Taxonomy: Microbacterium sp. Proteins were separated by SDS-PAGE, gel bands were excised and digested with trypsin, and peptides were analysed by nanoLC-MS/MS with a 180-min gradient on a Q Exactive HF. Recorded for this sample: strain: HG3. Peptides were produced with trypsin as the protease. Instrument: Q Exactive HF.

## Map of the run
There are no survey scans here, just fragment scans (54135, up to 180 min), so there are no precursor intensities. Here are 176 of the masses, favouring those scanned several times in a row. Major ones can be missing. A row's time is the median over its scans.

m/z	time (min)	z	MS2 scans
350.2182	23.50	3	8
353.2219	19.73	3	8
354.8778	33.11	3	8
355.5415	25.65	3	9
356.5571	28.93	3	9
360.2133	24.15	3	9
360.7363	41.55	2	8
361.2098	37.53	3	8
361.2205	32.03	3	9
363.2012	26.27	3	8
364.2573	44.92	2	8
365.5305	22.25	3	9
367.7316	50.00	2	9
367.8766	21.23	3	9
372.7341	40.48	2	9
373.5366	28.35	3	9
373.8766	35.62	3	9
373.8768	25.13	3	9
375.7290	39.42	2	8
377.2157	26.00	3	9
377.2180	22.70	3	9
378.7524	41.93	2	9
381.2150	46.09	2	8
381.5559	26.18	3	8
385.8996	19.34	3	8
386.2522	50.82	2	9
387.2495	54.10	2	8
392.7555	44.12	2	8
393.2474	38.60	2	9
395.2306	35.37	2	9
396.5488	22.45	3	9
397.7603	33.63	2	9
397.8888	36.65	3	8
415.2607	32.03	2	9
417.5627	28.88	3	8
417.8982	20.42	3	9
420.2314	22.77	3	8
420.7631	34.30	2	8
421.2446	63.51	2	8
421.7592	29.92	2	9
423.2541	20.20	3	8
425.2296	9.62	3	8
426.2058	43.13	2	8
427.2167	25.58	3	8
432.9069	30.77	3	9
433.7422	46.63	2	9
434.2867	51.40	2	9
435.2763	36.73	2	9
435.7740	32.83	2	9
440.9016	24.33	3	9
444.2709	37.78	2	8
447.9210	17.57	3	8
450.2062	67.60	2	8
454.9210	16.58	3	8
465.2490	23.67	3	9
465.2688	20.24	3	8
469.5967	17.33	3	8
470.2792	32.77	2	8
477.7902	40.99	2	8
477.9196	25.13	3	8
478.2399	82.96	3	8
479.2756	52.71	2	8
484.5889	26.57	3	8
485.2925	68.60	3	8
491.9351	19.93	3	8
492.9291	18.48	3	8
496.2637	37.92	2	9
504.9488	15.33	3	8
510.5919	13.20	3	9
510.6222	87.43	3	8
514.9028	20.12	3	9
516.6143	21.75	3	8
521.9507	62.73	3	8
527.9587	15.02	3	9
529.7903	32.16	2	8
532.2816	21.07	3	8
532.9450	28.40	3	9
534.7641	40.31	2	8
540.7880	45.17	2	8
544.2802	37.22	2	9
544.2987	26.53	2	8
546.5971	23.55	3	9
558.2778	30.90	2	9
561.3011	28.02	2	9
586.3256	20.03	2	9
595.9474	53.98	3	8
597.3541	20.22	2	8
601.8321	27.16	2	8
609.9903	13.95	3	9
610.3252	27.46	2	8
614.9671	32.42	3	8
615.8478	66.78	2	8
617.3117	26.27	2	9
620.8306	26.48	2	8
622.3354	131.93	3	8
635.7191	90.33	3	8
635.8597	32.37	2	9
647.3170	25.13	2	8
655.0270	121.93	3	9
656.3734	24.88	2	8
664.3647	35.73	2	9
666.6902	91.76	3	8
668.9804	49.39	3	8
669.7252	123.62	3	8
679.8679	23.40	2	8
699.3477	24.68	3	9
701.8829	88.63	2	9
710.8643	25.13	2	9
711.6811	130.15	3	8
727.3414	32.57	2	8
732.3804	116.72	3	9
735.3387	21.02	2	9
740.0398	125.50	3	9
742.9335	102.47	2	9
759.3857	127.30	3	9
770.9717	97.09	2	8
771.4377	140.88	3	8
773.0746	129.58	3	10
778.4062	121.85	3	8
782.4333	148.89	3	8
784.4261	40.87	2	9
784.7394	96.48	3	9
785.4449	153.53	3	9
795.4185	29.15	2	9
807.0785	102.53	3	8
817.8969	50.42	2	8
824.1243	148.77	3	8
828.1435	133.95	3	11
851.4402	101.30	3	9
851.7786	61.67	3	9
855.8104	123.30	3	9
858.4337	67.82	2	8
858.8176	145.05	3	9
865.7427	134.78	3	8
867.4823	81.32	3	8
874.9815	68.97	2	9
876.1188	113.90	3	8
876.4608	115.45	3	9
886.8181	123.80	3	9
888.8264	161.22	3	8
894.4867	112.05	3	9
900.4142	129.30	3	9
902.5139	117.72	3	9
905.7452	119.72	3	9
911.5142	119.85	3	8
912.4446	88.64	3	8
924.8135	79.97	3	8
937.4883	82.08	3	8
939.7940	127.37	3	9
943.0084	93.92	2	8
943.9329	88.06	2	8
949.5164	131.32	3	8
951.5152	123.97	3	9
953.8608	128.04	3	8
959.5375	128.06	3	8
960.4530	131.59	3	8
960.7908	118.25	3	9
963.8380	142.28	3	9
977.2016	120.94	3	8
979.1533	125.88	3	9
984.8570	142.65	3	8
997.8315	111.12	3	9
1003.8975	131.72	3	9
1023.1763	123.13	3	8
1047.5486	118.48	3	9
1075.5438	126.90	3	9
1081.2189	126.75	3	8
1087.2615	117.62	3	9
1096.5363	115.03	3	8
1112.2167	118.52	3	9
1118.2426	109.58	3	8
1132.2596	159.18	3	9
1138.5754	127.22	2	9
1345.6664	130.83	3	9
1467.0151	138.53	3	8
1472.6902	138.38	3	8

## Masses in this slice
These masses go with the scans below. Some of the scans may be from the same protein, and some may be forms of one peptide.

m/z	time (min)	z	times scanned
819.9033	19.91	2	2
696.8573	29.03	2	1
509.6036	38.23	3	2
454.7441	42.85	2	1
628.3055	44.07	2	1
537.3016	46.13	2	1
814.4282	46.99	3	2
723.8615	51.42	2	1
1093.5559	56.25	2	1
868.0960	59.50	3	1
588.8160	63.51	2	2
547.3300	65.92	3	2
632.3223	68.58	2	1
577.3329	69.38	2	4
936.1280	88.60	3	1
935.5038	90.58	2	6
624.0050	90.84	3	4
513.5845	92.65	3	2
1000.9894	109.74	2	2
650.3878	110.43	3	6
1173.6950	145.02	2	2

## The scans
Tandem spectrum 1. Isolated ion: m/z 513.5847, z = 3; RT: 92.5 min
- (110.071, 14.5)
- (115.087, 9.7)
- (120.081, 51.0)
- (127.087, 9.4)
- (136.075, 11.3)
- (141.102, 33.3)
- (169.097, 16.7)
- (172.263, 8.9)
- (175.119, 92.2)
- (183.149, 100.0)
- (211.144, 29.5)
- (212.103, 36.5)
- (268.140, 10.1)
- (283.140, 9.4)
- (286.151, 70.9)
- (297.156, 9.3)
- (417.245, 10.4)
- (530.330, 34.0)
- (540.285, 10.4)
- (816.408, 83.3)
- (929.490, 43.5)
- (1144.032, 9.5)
Assignments: nothing assigned
Sequences that fit: no peptide assigned

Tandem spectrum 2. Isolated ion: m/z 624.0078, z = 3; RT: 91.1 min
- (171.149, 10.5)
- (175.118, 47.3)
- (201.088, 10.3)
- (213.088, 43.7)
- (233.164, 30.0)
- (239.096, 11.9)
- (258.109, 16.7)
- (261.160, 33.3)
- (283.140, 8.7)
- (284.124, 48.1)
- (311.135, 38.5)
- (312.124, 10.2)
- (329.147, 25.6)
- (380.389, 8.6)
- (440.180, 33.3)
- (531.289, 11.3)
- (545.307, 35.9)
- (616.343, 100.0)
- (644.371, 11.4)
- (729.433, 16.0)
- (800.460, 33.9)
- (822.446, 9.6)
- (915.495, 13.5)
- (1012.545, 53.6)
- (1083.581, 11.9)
Assignments:
y5: 616.343
y9: 1012.545
int(APD): 284.124
y1: 175.118
int(PD): 213.088
int(AEQ-H2O): 311.135
y4: 545.307
y7: 800.460
b2: 261.160
a2: 233.164
int(AEQ): 329.147
int(EQ): 258.109
y6: 729.433
y8: 915.495
y10: 1083.581
int(AE): 201.088
Sequences that fit: {"FLVVDAAAAPDAIAEQIR": "near certain, 99%"}

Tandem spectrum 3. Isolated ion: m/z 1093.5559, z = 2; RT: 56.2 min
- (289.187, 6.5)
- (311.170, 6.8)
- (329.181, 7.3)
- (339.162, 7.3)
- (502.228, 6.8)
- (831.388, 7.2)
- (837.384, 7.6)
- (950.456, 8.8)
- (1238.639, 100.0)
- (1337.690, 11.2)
Assignments:
y12: 1238.639
y13: 1337.690
b4-H2O: 339.162
b8-H2O: 831.388
b5-H2O: 502.228
y3: 289.187
Sequences that fit: {"EAGVYSEIVPHTATAEEIAAK": "toss-up, 60%", "another sequence or form": "toss-up, 40%"}
Protein: Glutamine-hydrolyzing GMP synthase (guaA, A0ACD4B9A3, Microbacterium maritypicum), if the peptide is right

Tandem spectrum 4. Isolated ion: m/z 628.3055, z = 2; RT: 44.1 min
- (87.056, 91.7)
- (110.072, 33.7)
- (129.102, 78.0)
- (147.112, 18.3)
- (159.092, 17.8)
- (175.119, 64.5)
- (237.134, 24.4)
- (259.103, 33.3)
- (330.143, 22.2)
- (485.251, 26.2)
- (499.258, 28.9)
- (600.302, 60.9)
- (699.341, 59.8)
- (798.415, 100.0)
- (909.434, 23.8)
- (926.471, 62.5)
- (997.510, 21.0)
Assignments:
y6: 798.415
immonium N: 87.056
y1: 175.119
y7: 926.471
y5: 699.341
b3: 259.103
y8^2: 499.258
y3: 485.251
b4: 330.143
y8: 997.510
Sequences that fit: {"SGNAQVVDFYR": "near certain, 99%"}

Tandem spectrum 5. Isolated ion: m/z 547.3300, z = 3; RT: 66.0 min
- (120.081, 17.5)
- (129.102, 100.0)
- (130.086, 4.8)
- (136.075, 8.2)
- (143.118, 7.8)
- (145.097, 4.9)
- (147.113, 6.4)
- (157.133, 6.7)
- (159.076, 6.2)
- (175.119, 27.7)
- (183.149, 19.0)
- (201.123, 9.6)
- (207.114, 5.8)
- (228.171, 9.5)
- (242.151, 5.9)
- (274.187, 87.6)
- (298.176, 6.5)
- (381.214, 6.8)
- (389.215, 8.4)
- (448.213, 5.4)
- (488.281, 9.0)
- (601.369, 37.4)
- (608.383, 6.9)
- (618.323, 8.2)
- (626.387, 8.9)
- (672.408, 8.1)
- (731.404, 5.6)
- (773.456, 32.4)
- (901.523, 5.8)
Assignments:
y2: 274.187
y5: 601.369
y7: 773.456
y1: 175.119
int(LS): 201.123
b2: 228.171
y4: 488.281
b6: 626.387
y3: 389.215
y6: 672.408
b6-H2O: 608.383
int(PLS): 298.176
int(LQ): 242.151
y8: 901.523
Sequences that fit: {"KVPLSTLQTALVDVR": "near certain, 99%"}

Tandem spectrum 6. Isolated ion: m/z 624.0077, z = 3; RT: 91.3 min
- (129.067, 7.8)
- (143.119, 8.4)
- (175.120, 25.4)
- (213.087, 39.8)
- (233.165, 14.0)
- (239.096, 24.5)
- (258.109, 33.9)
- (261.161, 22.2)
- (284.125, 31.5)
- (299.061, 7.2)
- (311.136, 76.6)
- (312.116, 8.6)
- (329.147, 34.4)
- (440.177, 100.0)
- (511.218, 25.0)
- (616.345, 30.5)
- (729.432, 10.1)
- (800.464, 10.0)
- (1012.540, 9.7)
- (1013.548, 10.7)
Same precursor as scan 2 and at about the same time. The peaks in common include that scan's b2, y1, y5, y6, y7 and y9.
Assignments:
int(AEQ-H2O): 311.136
int(AEQ): 329.147
int(DAA): 258.109
int(APD): 284.125
y5: 616.345
y1: 175.120
b2: 261.161
a2: 233.165
y9 isotope: 1013.548
y6: 729.432
y7: 800.464
y9: 1012.540
Sequences that fit: {"FLVVDAAAAPDAIAEQIR": "very likely, 90%"}

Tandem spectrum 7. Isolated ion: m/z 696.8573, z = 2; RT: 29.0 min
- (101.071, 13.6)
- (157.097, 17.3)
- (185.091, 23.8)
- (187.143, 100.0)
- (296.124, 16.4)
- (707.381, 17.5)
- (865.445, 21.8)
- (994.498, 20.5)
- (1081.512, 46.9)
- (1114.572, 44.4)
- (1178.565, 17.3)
Assignments:
a2: 187.143
y10: 1081.512
y11-CH4SO: 1114.572
int(PS): 185.091
y8: 865.445
y9: 994.498
y6: 707.381
int(PS-CO): 157.097
y11: 1178.565
immonium Q: 101.071
Sequences that fit: {"TIPSESALQTM(+15.99)AK": "very likely, 90%"}

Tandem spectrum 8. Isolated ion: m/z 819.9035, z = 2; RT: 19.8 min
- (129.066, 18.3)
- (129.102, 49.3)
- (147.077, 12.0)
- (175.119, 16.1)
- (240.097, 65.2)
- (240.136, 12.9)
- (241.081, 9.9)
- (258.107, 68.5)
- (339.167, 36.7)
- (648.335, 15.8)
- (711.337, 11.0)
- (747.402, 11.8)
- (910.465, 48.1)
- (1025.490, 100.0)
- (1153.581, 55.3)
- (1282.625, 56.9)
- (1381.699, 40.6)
Assignments:
y9: 1025.490
b2: 258.107
b2-H2O: 240.097
y11: 1282.625
y10: 1153.581
y8: 910.465
y12: 1381.699
b3-H2O: 339.167
y1: 175.119
y6: 648.335
y7: 747.402
b6-H2O: 711.337
b2-NH3: 241.081
Sequences that fit: {"EQVEKDYVESTGVR": "near certain, 99%"}
Protein: Glutamine-hydrolyzing GMP synthase (guaA, A0ACD4B9A3, Microbacterium maritypicum)

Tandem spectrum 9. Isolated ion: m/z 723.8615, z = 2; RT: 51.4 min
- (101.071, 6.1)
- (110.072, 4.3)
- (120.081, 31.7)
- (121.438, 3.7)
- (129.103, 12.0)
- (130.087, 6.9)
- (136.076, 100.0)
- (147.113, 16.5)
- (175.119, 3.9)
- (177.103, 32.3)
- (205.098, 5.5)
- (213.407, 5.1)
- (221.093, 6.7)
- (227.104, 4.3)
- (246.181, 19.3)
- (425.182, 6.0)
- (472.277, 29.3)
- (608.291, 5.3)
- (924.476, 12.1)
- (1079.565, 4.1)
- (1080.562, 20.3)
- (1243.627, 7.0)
Assignments:
immonium Y: 136.076
a2: 177.103
immonium F: 120.081
y4: 472.277
y2: 246.181
y1: 147.113
y1-H2O: 129.103
y1-NH3: 130.087
int(YG): 221.093
immonium Q: 101.071
b4: 425.182
b2: 205.098
immonium H: 110.072
int(PE): 227.104
y9: 1079.565
Sequences that fit: {"GFYGVQWHPEVK": "near certain, 99%"}
Protein: Glutamine-hydrolyzing GMP synthase (guaA, A0ACD4B9A3, Microbacterium maritypicum)

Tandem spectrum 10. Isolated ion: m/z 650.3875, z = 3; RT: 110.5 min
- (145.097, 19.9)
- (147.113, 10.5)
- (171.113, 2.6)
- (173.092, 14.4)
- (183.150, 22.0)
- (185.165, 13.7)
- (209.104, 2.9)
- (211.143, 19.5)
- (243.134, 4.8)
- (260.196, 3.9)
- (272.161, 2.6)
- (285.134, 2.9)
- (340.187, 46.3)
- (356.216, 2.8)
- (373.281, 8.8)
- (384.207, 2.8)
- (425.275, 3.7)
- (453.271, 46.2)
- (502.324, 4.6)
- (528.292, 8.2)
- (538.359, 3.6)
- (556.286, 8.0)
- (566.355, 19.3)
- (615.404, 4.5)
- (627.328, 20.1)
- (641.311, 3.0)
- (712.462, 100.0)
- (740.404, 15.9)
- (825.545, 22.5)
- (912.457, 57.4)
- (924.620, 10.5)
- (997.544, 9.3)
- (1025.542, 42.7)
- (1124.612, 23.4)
Assignments:
y6: 712.462
b9: 912.457
int(PLE): 340.187
int(IPLE): 453.271
b10: 1025.542
b11: 1124.612
y7: 825.545
int(IP-CO): 183.150
b6: 627.328
a2: 145.097
int(IP): 211.143
int(PLELI): 566.355
b7: 740.404
b2: 173.092
y1: 147.113
y8: 924.620
a10: 997.544
y3: 373.281
a5: 528.292
b5: 556.286
int(LE): 243.134
y4: 502.324
y5: 615.404
y2: 260.196
int(HA): 209.104
int(FH): 285.134
int(LEL): 356.216
b3: 272.161
int(AV): 171.113
Sequences that fit: {"TAVFHALGDIVIPLELIK": "near certain, 99%"}

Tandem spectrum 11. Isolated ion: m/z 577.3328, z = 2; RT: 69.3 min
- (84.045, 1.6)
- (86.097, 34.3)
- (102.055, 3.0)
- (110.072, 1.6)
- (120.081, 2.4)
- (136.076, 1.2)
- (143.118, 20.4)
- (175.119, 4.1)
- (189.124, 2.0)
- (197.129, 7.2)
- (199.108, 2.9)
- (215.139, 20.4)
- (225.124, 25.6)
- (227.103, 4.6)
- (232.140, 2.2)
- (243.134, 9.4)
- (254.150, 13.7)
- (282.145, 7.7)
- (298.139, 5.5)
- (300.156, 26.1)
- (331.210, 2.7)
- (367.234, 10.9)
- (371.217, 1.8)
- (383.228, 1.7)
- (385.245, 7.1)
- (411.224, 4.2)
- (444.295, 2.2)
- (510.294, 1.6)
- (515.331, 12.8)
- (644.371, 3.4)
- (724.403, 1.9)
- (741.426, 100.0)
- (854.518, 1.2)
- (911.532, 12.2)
Assignments:
y7: 741.426
immonium L/I: 86.097
b3: 300.156
b2-H2O: 225.124
a2: 215.139
y5: 515.331
y9: 911.532
b2: 243.134
b3-H2O: 282.145
int(PEA): 298.139
int(PE): 227.103
int(LPEA): 411.224
y1: 175.119
y6: 644.371
a1: 102.055
int(PE-CO): 199.108
y3: 331.210
y4: 444.295
y2: 232.140
y7-NH3: 724.403
y7^2: 371.217
immonium E-H2O: 84.045
b5: 510.294
y8: 854.518
Sequences that fit: {"ELGLPEAIVGR": "toss-up, 50%", "ELGIPEAIVGR": "toss-up, 50%"}
Protein: Glutamine-hydrolyzing GMP synthase (guaA, A0ACD4B9A3, Microbacterium maritypicum)

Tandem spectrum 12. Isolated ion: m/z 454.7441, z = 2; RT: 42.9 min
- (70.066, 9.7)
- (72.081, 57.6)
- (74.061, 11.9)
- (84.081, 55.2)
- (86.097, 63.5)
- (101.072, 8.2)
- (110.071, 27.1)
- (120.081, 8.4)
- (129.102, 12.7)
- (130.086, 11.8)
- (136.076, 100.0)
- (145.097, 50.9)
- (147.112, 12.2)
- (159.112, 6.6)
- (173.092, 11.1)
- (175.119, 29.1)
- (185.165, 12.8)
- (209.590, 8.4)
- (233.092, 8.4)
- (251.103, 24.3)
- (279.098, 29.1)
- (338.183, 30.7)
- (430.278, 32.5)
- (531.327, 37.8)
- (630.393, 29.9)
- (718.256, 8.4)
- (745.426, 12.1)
Assignments:
immonium Y: 136.076
immonium L/I: 86.097
immonium V: 72.081
int(TA-CO): 145.097
y5: 531.327
y4: 430.278
y6: 630.393
y1: 175.119
b2: 279.098
a2: 251.103
y7: 745.426
immonium T: 74.061
int(TA): 173.092
Sequences that fit: {"YDVTALAR": "near certain, 99%"}
Protein: IclR family transcriptional regulator (PWF71_09445, A0AAJ5V8G6, Microbacterium maritypicum)

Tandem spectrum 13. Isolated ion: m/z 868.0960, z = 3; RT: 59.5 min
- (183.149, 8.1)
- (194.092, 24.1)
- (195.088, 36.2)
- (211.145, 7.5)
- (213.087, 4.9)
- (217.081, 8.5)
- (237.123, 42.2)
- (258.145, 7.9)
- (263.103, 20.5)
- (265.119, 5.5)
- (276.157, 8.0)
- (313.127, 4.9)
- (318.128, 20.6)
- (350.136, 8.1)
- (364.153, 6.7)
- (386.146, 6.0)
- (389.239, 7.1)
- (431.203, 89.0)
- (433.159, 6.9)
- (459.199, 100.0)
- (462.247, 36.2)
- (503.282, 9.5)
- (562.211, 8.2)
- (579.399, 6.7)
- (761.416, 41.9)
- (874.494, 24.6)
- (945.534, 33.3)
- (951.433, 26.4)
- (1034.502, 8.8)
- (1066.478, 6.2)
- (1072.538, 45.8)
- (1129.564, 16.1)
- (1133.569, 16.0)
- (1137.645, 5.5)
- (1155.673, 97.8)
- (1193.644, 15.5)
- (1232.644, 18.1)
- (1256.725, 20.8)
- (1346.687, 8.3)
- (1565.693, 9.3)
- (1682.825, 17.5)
Assignments:
b4: 459.199
a4: 431.203
y19^2: 1072.538
a2: 237.123
y3: 462.247
y8: 951.433
y14: 1565.693
int(PIVLR): 579.399
b2: 265.119
Sequences that fit: {"TYGHPIVLRPVSSEDAMTADWTR": "very likely, 90%"}
Protein: Glutamine-hydrolyzing GMP synthase (guaA, A0ACD4B9A3, Microbacterium maritypicum)
Further peaks fit a co-eluting peptide: NPFRVEYQVVNLEK (2+), giving y2 276.157, y3 389.239, y4 503.282, b8 1034.502, b9 1133.569, b10 1232.644, b11 1346.687

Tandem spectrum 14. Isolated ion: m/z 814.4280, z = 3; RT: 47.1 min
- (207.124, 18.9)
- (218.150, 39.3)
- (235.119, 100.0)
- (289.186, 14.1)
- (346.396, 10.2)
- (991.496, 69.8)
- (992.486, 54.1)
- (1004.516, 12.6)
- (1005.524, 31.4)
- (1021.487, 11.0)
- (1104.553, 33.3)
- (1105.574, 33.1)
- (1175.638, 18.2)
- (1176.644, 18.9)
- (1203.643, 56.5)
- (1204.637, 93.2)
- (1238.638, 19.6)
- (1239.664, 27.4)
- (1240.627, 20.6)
Assignments:
b9: 991.496
b11: 1203.643
y2: 218.150
b10: 1104.553
y12: 1238.638
a11 isotope: 1176.644
a11: 1175.638
y3: 289.186
y10: 1004.516
Sequences that fit: {"VREAGVYSEIVPHTATAEEIAAK": "very likely, 90%"}
Protein: Glutamine-hydrolyzing GMP synthase (guaA, A0ACD4B9A3, Microbacterium maritypicum)

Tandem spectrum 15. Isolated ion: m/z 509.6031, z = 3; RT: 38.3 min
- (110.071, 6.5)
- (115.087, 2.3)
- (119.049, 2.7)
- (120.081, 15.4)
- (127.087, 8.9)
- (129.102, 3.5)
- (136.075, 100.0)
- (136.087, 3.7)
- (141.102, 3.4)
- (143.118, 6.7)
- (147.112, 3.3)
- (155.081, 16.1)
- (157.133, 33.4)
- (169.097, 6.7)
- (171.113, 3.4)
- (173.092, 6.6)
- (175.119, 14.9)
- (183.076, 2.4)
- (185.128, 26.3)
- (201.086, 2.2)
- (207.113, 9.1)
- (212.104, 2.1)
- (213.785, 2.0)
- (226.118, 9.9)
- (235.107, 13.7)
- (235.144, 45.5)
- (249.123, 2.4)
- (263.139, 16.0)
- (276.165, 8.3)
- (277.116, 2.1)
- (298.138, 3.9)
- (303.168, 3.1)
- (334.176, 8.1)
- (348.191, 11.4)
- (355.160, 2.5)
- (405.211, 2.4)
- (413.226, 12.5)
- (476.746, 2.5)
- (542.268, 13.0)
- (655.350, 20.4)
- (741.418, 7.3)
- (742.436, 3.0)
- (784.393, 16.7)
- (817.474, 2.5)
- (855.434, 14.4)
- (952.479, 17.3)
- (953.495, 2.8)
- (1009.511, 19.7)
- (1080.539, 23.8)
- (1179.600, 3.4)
Assignments:
immonium Y: 136.075
int(YV-CO): 235.144
a2: 157.133
b2: 185.128
y10: 1080.539
y5: 655.350
y9: 1009.511
y8: 952.479
y6: 784.393
int(GP): 155.081
int(YV): 263.139
y1: 175.119
y7: 855.434
int(AY): 235.107
y4: 542.268
y3: 413.226
b3: 348.191
int(AGP): 226.118
y3^2: 207.113
int(GP-CO): 127.087
y2: 276.165
int(AYV): 334.176
int(PA): 169.097
int(VA-CO): 143.118
int(AE-CO): 173.092
immonium H: 110.071
int(PAE): 298.138
int(PA-CO): 141.102
int(VA): 171.113
y11: 1179.600
int(GPAE): 355.160
y8^2: 476.746
int(AE-H2O): 183.076
int(AYVA): 405.211
int(AE): 201.086
Sequences that fit: {"IAYVAGPAELEHTR": "near certain, 99%"}

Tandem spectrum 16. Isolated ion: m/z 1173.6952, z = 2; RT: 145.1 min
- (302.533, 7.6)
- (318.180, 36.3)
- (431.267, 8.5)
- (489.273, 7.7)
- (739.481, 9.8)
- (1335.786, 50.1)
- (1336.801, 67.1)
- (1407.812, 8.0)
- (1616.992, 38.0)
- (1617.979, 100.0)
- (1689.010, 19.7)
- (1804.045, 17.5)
Assignments:
y13 isotope: 1336.801
y13: 1335.786
y16: 1616.992
b3: 318.180
y7: 739.481
b4: 431.267
int(FLLD): 489.273
Sequences that fit: {"AVFLLDAPLAPLTVADAVIALPR": "toss-up, 60%", "another sequence or form": "toss-up, 40%"}

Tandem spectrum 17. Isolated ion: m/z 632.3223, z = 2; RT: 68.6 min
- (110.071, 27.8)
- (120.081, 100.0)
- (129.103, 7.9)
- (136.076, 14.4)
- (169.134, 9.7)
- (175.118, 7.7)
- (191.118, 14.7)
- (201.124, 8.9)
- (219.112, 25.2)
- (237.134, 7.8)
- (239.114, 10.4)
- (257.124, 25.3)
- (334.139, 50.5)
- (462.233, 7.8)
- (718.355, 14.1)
Assignments:
immonium F: 120.081
b3: 334.139
immonium H: 110.071
y2: 257.124
b2: 219.112
a2: 191.118
immonium Y: 136.076
y6: 718.355
y2-H2O: 239.114
int(VYQA): 462.233
int(VH): 237.134
Sequences that fit: {"FADLVYQAVHT": "very likely, 90%"}

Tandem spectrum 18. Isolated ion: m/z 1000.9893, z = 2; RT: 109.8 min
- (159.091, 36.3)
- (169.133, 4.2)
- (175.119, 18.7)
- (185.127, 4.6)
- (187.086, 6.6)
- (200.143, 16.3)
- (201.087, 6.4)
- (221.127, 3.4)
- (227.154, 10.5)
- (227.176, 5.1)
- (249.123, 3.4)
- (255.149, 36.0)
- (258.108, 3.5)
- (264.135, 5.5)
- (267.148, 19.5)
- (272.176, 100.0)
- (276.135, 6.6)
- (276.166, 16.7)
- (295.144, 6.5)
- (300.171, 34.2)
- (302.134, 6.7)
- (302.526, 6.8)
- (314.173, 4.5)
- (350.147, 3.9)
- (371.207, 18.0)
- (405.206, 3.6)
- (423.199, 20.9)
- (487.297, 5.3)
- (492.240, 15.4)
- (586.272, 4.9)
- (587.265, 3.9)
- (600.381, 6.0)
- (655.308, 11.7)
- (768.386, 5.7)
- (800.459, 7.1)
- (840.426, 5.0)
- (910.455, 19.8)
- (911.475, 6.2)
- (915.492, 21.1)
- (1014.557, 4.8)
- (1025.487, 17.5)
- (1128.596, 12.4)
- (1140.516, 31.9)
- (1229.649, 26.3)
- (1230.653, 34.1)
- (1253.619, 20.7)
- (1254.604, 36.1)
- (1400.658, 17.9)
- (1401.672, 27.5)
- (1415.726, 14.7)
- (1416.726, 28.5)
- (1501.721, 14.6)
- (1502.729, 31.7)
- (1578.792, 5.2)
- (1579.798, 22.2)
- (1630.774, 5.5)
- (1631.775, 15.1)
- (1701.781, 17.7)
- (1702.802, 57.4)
Assignments:
a2: 272.176
immonium W: 159.091
b2: 300.171
y10: 1140.516
y12 isotope: 1401.672
y11: 1253.619
y8: 910.455
y1: 175.119
b3: 371.207
y12: 1400.658
y15: 1701.781
y9: 1025.487
y2: 276.166
y4: 492.240
y13: 1501.721
y5: 655.308
int(AET): 302.134
int(AE): 201.087
y6: 768.386
y14: 1630.774
int(IA): 185.127
int(IAE): 314.173
y3: 405.206
int(DAA): 258.108
int(TF-CO): 221.127
int(TF): 249.123
Sequences that fit: {"WIAETFLDDAALYSETR": "near certain, 99%"}
Further peaks fit a co-eluting peptide: FFQYWTNVDAELGAALR (2+), giving b2 295.144, b3 423.199, y5 487.297, y6 600.381, y8 800.459, y9 915.492, y10 1014.557, y11 1128.596, y12 1229.649, y13 1415.726, y14 1578.792

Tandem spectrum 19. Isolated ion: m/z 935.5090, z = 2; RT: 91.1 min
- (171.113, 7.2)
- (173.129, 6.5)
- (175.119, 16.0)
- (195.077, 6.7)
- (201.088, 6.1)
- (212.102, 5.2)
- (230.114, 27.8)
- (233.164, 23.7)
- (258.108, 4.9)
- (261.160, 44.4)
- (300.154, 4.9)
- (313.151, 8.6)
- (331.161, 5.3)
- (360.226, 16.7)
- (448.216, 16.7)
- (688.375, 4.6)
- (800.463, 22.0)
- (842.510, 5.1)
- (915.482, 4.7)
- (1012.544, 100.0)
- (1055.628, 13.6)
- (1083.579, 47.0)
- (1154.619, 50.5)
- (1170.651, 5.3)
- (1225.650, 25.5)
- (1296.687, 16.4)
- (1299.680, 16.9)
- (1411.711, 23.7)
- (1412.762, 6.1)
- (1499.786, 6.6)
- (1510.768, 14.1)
The same neutral mass as scan 2, at another charge and at about the same time. Recurring here: scan 2's b2, y1, y7, y8, y9 and y10.
Assignments:
y9: 1012.544
y11: 1154.619
y10: 1083.579
b2: 261.160
int(EQ-CO): 230.114
y12: 1225.650
y14: 1411.711
a2: 233.164
y7: 800.463
b3: 360.226
y13: 1296.687
y1: 175.119
y15: 1510.768
int(EQ): 258.108
y8: 915.482
Sequences that fit: {"FLVVDAAAAPDAIAEQIR": "near certain, 99%"}
Further peaks fit a co-eluting peptide: EAVASLEDGGVVVIENLR (2+), giving b2 201.088, b3 300.154, y7 842.510, y11 1170.651, y12 1299.680

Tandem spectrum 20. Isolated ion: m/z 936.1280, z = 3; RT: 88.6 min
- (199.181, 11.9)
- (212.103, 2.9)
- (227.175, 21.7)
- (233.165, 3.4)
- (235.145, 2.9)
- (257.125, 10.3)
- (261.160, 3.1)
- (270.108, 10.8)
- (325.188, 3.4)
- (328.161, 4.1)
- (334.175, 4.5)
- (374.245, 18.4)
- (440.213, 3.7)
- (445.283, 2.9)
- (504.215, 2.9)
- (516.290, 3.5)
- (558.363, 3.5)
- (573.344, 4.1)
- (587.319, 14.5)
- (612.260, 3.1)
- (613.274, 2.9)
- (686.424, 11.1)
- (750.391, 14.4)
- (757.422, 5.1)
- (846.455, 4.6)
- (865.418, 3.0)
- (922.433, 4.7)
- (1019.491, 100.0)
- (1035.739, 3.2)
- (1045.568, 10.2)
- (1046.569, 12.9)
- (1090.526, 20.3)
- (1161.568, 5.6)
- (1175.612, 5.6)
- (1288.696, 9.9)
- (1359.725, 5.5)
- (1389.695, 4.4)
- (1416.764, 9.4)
Assignments:
y10: 1019.491
b2: 227.175
y11: 1090.526
b3: 374.245
y6: 587.319
y7: 750.391
a2: 199.181
b7: 686.424
int(PGD): 270.108
y12: 1161.568
y9: 922.433
b8: 846.455
int(PLND): 440.213
b5: 558.363
y5: 516.290
int(PLN): 325.188
int(IF-CO): 233.165
int(IF): 261.160
int(PLNDDG): 612.260
y8: 865.418
int(IFLA): 445.283
Sequences that fit: {"LIFLAGAC(+57.02)PLNDDGSTAAPGDYAAQAAR": "very likely, 90%"}

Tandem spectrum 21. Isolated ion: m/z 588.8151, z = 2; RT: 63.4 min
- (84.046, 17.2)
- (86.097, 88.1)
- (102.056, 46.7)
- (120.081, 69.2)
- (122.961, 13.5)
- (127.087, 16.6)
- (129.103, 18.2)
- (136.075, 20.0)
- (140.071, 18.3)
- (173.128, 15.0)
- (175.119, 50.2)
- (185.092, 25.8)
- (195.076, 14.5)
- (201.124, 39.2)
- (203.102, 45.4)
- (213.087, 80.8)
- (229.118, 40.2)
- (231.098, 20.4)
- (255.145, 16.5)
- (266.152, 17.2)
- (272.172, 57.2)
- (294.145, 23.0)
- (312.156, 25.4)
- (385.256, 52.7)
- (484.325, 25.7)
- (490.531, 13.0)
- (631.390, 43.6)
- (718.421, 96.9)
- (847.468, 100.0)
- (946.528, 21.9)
Assignments:
y7: 847.468
y6: 718.421
immonium L/I: 86.097
b2-H2O: 213.087
immonium F: 120.081
y2: 272.172
y3: 385.256
y1: 175.119
a1: 102.056
a2: 203.102
y5: 631.390
int(VE): 229.118
int(TV): 201.124
y4: 484.325
b3-H2O: 312.156
y8: 946.528
b2: 231.098
immonium E-H2O: 84.046
y2-NH3: 255.145
int(TV-CO): 173.128
Sequences that fit: {"ETVESFVLPR": "near certain, 99%"}

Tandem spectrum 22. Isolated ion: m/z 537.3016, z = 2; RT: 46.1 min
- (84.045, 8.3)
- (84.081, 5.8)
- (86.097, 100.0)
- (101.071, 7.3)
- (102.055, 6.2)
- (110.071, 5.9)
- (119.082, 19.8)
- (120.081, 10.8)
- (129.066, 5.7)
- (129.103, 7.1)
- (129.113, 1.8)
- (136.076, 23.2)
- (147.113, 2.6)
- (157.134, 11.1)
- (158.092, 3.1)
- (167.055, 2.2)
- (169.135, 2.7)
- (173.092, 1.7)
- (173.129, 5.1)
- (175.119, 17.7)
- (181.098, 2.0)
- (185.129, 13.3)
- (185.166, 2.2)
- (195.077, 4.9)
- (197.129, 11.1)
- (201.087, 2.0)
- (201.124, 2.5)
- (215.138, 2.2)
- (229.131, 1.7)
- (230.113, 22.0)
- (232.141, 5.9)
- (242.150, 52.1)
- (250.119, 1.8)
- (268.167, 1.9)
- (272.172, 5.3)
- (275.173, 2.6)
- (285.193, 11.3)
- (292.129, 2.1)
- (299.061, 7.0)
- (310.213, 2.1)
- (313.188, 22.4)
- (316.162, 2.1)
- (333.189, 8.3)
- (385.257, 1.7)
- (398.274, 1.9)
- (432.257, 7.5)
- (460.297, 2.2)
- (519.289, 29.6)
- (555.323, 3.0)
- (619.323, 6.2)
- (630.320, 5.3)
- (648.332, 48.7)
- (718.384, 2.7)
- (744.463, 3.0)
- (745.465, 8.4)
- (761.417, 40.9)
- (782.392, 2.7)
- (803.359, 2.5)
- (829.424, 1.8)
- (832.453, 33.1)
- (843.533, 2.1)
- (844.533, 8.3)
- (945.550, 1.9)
Assignments:
immonium L/I: 86.097
b3: 242.150
y6: 648.332
y7: 761.417
y8: 832.453
y5: 519.289
b4: 313.188
y1: 175.119
int(AL): 185.129
a4: 285.193
int(AL-CO): 157.134
immonium E-H2O: 84.045
y3: 333.189
y4: 432.257
a2: 101.071
immonium E: 102.055
y2: 232.141
b2: 129.066
y6-H2O: 630.320
int(VT-CO): 173.129
y1-NH3: 158.092
int(VT): 201.124
y3-NH3: 316.162
immonium R: 129.113
Sequences that fit: {"GALALESVTGR": "very likely, 90%", "GALALESVSAR": "long shot, 10%"}

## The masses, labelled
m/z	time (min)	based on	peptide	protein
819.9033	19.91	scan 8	EQVEKDYVESTGVR	guaA
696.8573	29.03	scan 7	TIPSESALQTM(+15.99)AK	-
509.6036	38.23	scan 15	IAYVAGPAELEHTR	-
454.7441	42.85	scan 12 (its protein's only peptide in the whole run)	YDVTALAR	IclR family transcriptional regulator (A0AAJ5V8G6) (rests on one peptide)
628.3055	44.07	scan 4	SGNAQVVDFYR	-
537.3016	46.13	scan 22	GALALESVTGR	-
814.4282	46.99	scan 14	VREAGVYSEIVPHTATAEEIAAK	guaA
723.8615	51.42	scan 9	GFYGVQWHPEVK	guaA
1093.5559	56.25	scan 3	EAGVYSEIVPHTATAEEIAAK (uncertain)	guaA, if the peptide is right
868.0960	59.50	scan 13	TYGHPIVLRPVSSEDAMTADWTR	guaA
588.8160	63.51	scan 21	ETVESFVLPR	-
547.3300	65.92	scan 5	KVPLSTLQTALVDVR	-
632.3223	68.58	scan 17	FADLVYQAVHT	-
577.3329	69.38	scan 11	ELGLPEAIVGR (I or L uncertain)	guaA
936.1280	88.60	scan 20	LIFLAGAC(+57.02)PLNDDGSTAAPGDYAAQAAR	-
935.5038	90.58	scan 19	FLVVDAAAAPDAIAEQIR	-
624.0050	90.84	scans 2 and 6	FLVVDAAAAPDAIAEQIR	-
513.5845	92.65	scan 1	unknown	-
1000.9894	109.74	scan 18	WIAETFLDDAALYSETR	-
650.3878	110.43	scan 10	TAVFHALGDIVIPLELIK	-
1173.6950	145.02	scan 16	AVFLLDAPLAPLTVADAVIALPR (uncertain)	-

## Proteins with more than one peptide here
- Scans 8, 9, 11, 13 and 14: 5 peptides of Glutamine-hydrolyzing GMP synthase (guaA, A0ACD4B9A3, Microbacterium maritypicum). These scans cover residues 29-51, 169-180, 266-279, 392-402 and 468-490 of its 528 residues. Scan 3 may belong here too.